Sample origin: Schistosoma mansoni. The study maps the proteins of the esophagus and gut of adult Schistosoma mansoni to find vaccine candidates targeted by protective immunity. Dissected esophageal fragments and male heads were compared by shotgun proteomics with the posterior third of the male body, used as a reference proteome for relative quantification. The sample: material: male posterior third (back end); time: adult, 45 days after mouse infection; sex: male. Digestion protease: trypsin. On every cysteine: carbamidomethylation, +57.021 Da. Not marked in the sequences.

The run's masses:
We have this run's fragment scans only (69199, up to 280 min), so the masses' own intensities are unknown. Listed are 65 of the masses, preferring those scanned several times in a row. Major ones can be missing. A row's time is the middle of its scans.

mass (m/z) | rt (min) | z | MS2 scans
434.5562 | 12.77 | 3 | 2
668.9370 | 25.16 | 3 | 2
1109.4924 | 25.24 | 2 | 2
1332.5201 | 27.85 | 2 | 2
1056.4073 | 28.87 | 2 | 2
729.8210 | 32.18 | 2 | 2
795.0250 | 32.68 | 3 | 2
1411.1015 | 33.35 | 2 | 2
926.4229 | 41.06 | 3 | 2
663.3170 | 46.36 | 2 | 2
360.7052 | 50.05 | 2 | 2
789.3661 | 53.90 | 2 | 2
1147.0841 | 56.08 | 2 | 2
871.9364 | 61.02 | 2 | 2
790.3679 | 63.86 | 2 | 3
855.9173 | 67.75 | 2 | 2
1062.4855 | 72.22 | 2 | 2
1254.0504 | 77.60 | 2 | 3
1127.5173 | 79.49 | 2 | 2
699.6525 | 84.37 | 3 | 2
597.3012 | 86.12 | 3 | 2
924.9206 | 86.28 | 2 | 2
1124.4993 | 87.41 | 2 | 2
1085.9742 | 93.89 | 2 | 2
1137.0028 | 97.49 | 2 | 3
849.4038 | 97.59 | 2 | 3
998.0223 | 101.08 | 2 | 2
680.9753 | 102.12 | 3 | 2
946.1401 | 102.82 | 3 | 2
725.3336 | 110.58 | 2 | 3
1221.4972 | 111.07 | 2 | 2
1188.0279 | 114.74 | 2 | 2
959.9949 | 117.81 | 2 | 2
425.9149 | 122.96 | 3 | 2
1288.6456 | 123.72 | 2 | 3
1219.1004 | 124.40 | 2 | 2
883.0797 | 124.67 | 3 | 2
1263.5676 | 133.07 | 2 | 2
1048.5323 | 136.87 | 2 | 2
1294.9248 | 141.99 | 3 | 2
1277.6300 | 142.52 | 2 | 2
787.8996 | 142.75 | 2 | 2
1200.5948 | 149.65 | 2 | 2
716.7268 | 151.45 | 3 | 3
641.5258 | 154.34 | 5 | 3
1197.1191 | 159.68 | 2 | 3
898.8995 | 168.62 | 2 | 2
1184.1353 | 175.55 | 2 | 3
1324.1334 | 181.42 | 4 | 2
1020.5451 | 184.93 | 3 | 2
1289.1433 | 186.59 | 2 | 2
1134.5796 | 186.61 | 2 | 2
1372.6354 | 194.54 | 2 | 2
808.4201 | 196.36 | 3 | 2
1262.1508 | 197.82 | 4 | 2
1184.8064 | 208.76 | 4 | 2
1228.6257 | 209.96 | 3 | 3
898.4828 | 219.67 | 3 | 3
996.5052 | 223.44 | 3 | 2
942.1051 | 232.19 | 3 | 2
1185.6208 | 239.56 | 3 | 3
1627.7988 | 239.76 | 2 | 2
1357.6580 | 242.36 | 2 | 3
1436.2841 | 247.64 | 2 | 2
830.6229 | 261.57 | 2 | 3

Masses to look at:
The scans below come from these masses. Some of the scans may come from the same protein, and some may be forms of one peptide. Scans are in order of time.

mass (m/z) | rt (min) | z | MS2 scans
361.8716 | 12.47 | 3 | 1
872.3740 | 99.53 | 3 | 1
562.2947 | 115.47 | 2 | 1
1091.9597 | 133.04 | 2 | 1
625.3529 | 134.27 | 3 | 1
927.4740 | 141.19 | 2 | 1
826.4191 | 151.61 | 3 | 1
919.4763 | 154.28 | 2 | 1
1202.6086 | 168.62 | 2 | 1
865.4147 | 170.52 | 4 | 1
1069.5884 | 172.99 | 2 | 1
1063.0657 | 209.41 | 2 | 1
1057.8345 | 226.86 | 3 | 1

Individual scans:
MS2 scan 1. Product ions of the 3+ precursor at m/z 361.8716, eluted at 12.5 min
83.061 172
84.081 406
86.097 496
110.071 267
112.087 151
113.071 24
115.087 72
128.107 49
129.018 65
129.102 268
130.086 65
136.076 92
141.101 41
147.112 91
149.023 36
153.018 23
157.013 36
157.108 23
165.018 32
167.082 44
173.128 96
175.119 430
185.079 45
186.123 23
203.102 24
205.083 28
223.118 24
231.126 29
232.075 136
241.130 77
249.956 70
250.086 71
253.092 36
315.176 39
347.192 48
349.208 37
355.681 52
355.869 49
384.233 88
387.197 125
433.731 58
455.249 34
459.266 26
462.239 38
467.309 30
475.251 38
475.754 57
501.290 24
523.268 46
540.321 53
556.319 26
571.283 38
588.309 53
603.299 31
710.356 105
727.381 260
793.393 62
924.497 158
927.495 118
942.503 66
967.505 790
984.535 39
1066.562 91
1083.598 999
Fragment annotation: 175.12 -> y1 +R, 387.20 -> y3 +PD, 727.38 -> y6 +PSR, 984.54 -> y8 +TR, 349.21 -> b6^2+, 455.25 -> b8^2+ +PD, 157.11 -> y1-H2O, 710.36 -> y6-NH3, 355.68 -> y6-NH3^2+, 433.73 -> y7-NH3^2+, 967.51 -> y8-NH3, 173.13 -> a2, 355.87 -> precursor-H2O^3+, 1083.60 -> precursor, 112.09 -> imm(R-NH3)
Top hit: VTRPSRPDR, 0.99
Protein: Ribosomal protein L15 (Q15ET9)

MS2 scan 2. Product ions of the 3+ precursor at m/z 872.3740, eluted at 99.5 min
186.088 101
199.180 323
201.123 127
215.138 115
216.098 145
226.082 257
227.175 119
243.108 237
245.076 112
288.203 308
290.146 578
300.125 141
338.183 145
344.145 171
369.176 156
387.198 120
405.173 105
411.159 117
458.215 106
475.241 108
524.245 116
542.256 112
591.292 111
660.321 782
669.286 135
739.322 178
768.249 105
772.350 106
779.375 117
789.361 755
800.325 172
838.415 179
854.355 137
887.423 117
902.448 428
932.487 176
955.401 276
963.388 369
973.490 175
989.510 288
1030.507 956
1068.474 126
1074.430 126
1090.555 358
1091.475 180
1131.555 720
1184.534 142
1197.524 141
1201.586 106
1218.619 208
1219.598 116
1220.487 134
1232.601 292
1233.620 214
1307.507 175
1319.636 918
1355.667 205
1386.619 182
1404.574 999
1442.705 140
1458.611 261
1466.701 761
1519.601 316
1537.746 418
Fragment annotation: 338.18 -> y2 +YR, 475.24 -> y3 +H, 660.32 -> y5 +GQ, 789.36 -> y6 +E, 902.45 -> y7 +I, 973.49 -> y8 +A, 1030.51 -> y9 +G, 1131.56 -> y10 +T, 1232.60 -> y11 +T, 1319.64 -> y12 +S, 1466.70 -> y13 +F, 1537.75 -> y14 +A, 243.11 -> b2 +NQ, 458.22 -> y3-NH3, 226.08 -> b2-NH3, 411.16 -> b4-NH3, 186.09 -> internal QG
Top hit: NQGQCGSCWAFSTTGAIEGQHYR, 0.99
Protein: Cathepsin L3 (CL3, B4XC67)

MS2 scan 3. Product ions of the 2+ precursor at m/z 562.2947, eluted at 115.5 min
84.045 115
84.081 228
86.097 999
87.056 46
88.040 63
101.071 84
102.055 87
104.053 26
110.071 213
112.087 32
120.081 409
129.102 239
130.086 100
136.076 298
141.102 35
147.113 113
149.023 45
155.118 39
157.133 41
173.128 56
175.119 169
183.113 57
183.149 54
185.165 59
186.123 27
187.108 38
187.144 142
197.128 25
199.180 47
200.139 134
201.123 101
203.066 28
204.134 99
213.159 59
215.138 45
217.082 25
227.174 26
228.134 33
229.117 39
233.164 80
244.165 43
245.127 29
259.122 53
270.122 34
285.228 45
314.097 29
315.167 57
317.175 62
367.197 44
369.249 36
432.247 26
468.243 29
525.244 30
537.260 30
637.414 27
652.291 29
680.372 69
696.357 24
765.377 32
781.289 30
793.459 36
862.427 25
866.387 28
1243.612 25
Fragment annotation: 147.11 -> y1 +K, 204.13 -> y2 +G, 367.20 -> y3 +Y, 468.24 -> y4 +T, 696.36 -> y6 +DI, 129.10 -> y1-H2O, 130.09 -> y1-NH3, 186.12 -> y2-H2O, 187.11 -> y2-NH3, 525.24 -> b4-H2O, 101.07 -> a1, 84.05 -> imm(Q-NH3), 84.08 -> imm(K-NH3), 86.10 -> imm(L/I), 88.04 -> imm(D), 136.08 -> imm(Y)
Top hit: QWLDITYGK, 0.80
Protein: Sm 20.8 (Sm 20.8, P91804), if the peptide is right

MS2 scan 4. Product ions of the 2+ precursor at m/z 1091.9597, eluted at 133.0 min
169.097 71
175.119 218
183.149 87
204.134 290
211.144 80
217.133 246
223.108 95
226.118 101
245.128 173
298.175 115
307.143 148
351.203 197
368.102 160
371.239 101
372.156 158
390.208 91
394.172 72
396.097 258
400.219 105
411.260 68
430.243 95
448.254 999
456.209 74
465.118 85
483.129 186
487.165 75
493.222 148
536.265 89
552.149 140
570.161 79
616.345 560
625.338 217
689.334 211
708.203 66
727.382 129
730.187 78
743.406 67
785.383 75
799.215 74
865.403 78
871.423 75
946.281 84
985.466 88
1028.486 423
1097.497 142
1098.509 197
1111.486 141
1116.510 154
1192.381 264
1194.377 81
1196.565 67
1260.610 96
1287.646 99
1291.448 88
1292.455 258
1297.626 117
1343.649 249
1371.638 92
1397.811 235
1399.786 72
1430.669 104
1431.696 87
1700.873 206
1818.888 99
Fragment annotation: 175.12 -> y1 +R, 871.42 -> y7, 985.47 -> y8 +N, 1116.51 -> y9 +M, 1343.65 -> y12 +GGL, 1430.67 -> y13 +S, 1098.51 -> y9-H2O, 223.11 -> a2
Top hit: SYGNNGCSGGLMNSAFEYVR, 0.90
Protein: Cathepsin L3 (CL3, B4XC67)

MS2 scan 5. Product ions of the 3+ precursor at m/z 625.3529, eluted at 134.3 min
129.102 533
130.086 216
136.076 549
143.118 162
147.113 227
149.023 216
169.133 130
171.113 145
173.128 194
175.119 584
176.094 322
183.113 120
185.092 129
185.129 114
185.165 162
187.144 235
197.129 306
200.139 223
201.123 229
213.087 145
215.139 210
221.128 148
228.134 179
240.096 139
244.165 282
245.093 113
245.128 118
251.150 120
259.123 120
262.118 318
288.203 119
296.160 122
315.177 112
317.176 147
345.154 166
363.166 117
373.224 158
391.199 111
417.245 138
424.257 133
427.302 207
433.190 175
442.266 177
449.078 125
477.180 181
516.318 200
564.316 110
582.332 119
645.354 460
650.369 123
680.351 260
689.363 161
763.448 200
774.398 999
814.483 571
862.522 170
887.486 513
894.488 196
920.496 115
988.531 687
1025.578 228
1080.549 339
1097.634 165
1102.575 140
Fragment annotation: 147.11 -> y1 +K, 244.17 -> y2 +P, 442.27 -> y4 +PT, 814.48 -> y7 +PFK, 129.10 -> y1-H2O, 130.09 -> y1-NH3, 424.26 -> y4-H2O, 1097.63 -> y10-CH4SO, 296.16 -> b3-NH3, 582.33 -> b6-H2O
Top hit: QLASSIISM(+15.99)LPFKPTPK, 0.90
Protein: Strictosidine synthase-related (A0A3Q0KRE1)

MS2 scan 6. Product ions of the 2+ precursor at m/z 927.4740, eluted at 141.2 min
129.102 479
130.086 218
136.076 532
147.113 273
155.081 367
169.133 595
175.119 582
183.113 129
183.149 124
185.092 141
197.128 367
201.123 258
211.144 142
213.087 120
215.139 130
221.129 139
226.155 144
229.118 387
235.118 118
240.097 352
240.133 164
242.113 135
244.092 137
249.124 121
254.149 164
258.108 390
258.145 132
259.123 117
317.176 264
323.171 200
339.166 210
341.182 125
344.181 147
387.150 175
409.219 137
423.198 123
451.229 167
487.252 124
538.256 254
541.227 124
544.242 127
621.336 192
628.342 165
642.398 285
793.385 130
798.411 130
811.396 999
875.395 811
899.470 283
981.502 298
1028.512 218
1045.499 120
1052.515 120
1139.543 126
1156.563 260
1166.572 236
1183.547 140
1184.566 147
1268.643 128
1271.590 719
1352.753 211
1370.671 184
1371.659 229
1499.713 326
Fragment annotation: 147.11 -> y1 +K, 544.24 -> y4 +SM(+15.99)Y, 875.40 -> y7 +PSF, 1045.50 -> y9 +GL, 155.08 -> b2 +GP, 254.15 -> b3 +V, 341.18 -> b4 +S, 129.10 -> y1-H2O, 130.09 -> y1-NH3, 811.40 -> y7-CH4SO, 981.50 -> y9-CH4SO, 323.17 -> b4-H2O, 226.16 -> a3, 136.08 -> imm(Y)
Top hit: GPVSVAINAGLPSFSM(+15.99)YK, 0.90
Protein: Cathepsin L3 (CL3, B4XC67)
Probably co-isolated: EQVEVDQETFIESFR [z=2] - 175.12 -> y1, 258.11 -> b2, 409.22 -> y3, 798.41 -> y6, 1156.56 -> y9, 1271.59 -> y10

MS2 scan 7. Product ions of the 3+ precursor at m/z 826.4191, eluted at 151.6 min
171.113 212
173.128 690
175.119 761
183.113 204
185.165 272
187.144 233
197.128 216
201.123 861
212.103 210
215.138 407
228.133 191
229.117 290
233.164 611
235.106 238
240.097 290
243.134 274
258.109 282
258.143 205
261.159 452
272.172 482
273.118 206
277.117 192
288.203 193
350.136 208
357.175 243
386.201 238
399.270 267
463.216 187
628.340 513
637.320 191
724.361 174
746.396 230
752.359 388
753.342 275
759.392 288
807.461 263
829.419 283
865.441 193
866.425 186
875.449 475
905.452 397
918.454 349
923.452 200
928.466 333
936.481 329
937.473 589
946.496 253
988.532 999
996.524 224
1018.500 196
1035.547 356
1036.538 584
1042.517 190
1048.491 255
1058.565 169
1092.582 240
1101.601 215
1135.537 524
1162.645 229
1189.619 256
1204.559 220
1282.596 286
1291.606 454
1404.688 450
Fragment annotation: -
Top hit: no peptide assigned

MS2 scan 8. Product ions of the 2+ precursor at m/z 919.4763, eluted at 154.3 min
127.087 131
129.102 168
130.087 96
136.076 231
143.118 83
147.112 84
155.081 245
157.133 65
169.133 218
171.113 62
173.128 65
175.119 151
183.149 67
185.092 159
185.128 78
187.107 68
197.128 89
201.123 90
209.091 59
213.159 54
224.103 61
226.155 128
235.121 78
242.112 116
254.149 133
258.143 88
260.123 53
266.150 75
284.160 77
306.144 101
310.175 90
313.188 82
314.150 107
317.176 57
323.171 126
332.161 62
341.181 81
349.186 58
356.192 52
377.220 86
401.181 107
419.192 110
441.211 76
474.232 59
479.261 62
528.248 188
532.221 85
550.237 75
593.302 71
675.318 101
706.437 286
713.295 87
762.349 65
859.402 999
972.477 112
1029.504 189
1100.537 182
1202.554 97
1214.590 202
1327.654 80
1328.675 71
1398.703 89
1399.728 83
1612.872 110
Relative to scan 6, this peptide measures about 16.00 Da lighter. Recurring here: that scan's b2, b3, b4 and y1. Shifted by that mass: scan 6's y4 to 528.25, y7 to 859.40, y9 to 1029.50.
Fragment annotation: 147.11 -> y1 +K, 310.18 -> y2 +Y, 441.21 -> y3 +M, 528.25 -> y4 +S, 675.32 -> y5 +F, 762.35 -> y6 +S, 859.40 -> y7 +P, 972.48 -> y8 +L, 1029.50 -> y9 +G, 1100.54 -> y10 +A, 1214.59 -> y11 +N, 1327.65 -> y12 +I, 1398.70 -> y13 +A, 155.08 -> b2 +GP, 254.15 -> b3 +V, 341.18 -> b4 +S, 129.10 -> y1-H2O, 130.09 -> y1-NH3, 323.17 -> b4-H2O, 127.09 -> a2, 226.16 -> a3, 313.19 -> a4, 143.12 -> internal VA-CO, 157.13 -> internal AI-CO, 169.13 -> internal PV-CO, 171.11 -> internal VA, 185.09 -> internal PS, 185.13 -> internal AI, 187.11 -> internal VS, 197.13 -> internal PV, 258.14 -> internal SVA, 266.15 -> internal PVS-H2O, 284.16 -> internal PVS, 314.15 -> internal PSF-H2O, 332.16 -> internal PSF, 356.19 -> internal INAG, 419.19 -> internal PSFS, 713.30 -> internal PSFSMY, 136.08 -> imm(Y)
Top hit: GPVSVAINAGLPSFSMYK, 0.99
Protein: Cathepsin L3 (CL3, B4XC67)

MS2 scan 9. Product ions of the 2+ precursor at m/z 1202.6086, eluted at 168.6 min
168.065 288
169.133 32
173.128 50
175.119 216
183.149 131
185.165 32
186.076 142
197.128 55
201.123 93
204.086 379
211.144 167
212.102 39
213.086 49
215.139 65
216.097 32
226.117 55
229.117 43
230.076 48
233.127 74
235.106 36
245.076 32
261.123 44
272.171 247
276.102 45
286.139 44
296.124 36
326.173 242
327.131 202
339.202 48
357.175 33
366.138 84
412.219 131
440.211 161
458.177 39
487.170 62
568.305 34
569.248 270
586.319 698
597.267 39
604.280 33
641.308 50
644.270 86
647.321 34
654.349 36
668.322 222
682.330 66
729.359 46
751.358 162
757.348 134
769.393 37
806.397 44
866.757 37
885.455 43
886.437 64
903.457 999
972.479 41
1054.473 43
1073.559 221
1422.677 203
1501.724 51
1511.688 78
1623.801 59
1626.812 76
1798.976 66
Fragment annotation: 586.32 -> y5, 806.40 -> y7 +GY, 903.46 -> y8 +P, 1073.56 -> y10 +GL, 1422.68 -> y13 +FSD, 211.14 -> b2 +IP, 682.33 -> b7, 568.31 -> y5-H2O, 885.46 -> y8-H2O, 886.44 -> y8-NH3, 183.15 -> a2, 230.08 -> internal DGG, 286.14 -> internal LDG, 326.17 -> internal PLD, 327.13 -> internal PDN, 440.21 -> internal PDNI
Top hit: IPLDGGEVTVFSDGLPGYPDNIK isolated at M+1, 0.90
Protein: Strictosidine synthase-related (A0A3Q0KRE1)

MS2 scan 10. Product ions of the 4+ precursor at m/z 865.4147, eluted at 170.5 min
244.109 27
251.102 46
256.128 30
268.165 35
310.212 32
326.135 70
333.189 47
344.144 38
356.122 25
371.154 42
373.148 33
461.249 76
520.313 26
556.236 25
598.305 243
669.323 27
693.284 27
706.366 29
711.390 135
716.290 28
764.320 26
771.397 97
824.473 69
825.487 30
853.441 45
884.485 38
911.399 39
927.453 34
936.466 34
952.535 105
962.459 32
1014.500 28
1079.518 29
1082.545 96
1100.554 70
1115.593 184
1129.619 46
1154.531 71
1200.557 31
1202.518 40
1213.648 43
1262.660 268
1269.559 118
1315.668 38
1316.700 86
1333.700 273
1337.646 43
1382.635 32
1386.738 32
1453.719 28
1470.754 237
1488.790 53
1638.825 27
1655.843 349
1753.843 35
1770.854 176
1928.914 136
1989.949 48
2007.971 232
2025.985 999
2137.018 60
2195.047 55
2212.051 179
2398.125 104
Fragment annotation: 333.19 -> y3 +GTR, 461.25 -> y4 +Q, 598.31 -> y5 +H, 711.39 -> y6 +I, 824.47 -> y7 +L, 952.54 -> y8 +Q, 1115.59 -> y9 +Y, 1262.66 -> y10 +F, 1333.70 -> y11 +A, 1470.75 -> y12 +H, 1655.84 -> y14 +GQ, 344.14 -> b3 +EVD, 962.46 -> b9, 1453.72 -> y12-NH3, 1638.83 -> y14-NH3, 927.45 -> y16-NH3^2+, 2007.97 -> y18-NH3, 2137.02 -> y19-NH3, 326.14 -> b3-H2O, 244.11 -> internal WG, 251.10 -> internal YS, 256.13 -> internal TGP, 268.17 -> internal GPI, 310.21 -> internal PIV, 373.15 -> internal WGE
Top hit: EVDYSTGPIVWGEPGTNGQHAFYQLIHQGTR isolated at M+1, 0.90
Protein: Glucose-6-phosphate isomerase (G4VPH5)

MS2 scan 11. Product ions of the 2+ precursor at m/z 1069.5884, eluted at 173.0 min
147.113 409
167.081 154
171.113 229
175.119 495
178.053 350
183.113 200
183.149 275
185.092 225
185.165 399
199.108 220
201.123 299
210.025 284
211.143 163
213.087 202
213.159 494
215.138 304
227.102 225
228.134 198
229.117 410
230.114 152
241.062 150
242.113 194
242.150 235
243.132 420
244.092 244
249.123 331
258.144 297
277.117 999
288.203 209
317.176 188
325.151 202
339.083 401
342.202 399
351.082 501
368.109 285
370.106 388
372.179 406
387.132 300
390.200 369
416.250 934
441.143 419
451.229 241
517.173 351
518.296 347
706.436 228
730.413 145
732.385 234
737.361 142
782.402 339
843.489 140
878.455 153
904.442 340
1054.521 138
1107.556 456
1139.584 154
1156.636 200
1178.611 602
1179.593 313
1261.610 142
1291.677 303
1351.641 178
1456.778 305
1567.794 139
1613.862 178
Fragment annotation: 147.11 -> y1 +K, 416.25 -> y4 +PTA, 730.41 -> y7 +SNL, 843.49 -> y8 +L, 1156.64 -> y11 +NAQ, 213.16 -> b2 +VL, 342.20 -> b3 +E, 201.12 -> y2-NH3, 185.17 -> a2
Top hit: VLEELGIDLNAQLSNLPTAK, 0.90
Protein: Snf7-like protein (Bc-2) (Putative breast adenocarcinoma marker) (A0A5K4FDX5)

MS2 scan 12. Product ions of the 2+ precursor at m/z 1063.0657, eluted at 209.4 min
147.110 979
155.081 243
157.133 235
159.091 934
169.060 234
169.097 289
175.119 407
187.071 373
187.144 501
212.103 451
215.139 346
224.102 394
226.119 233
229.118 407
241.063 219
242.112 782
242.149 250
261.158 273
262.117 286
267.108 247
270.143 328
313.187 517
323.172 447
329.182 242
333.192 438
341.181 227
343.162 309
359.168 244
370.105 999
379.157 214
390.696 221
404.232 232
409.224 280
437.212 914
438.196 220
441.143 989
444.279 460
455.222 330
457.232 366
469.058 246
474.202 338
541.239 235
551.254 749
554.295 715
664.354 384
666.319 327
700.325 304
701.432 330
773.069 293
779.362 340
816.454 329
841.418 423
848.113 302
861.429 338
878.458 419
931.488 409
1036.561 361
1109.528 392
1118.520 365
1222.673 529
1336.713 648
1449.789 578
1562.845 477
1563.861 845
Fragment annotation: 147.11 -> y1 +K, 333.19 -> y2 +W, 404.23 -> y3 +A, 701.43 -> y6 +IIA, 816.45 -> y7 +D, 931.49 -> y8 +D, 187.07 -> b2 +EG, 169.06 -> b2-H2O, 159.09 -> imm(W)
Top hit: EGVPGSVNVELLDDIIAAWK, 0.90
Protein: Cathepsin L3 (CL3, B4XC67)

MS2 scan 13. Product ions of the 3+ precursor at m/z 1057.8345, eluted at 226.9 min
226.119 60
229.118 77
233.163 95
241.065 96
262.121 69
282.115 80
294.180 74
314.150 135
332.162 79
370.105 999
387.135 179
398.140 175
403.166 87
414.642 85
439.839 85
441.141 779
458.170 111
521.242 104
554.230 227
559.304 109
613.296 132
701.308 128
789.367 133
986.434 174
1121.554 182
Fragment annotation: -
Top hit: not identified

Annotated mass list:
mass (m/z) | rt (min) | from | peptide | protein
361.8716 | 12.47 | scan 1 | VTRPSRPDR | Ribosomal protein L15 (Q15ET9)
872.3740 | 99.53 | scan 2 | NQGQCGSCWAFSTTGAIEGQHYR | CL3
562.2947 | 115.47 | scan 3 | QWLDITYGK (uncertain) | Sm 20.8, if the peptide is right
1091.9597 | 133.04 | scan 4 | SYGNNGCSGGLMNSAFEYVR | CL3
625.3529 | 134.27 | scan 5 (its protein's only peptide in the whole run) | QLASSIISM(+15.99)LPFKPTPK | Strictosidine synthase-related (A0A3Q0KRE1) (rests on one peptide)
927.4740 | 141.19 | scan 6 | GPVSVAINAGLPSFSM(+15.99)YK | CL3
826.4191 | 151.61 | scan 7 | unknown | -
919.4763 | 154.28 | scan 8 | GPVSVAINAGLPSFSMYK | CL3
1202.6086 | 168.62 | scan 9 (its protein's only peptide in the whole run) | IPLDGGEVTVFSDGLPGYPDNIK isolated at M+1 | Strictosidine synthase-related (A0A3Q0KRE1) (rests on one peptide)
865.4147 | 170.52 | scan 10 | EVDYSTGPIVWGEPGTNGQHAFYQLIHQGTR isolated at M+1 | Glucose-6-phosphate isomerase (G4VPH5)
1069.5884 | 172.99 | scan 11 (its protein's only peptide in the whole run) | VLEELGIDLNAQLSNLPTAK | Snf7-like protein (Bc-2) (Putative breast adenocarcinoma marker) (A0A5K4FDX5) (rests on one peptide)
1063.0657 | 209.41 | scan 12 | EGVPGSVNVELLDDIIAAWK | CL3
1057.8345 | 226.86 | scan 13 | unknown | -

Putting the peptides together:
- Scans 2, 4, 6, 8 and 12: 4 peptides of Cathepsin L3 (CL3, B4XC67). These scans cover residues 42-61, 165-187, 206-225 and 282-299 of its 370 residues.
- Scans 5 and 9: 2 peptides of Strictosidine synthase-related (A0A3Q0KRE1). These scans cover residues 243-265 and 300-316 of its 373 residues.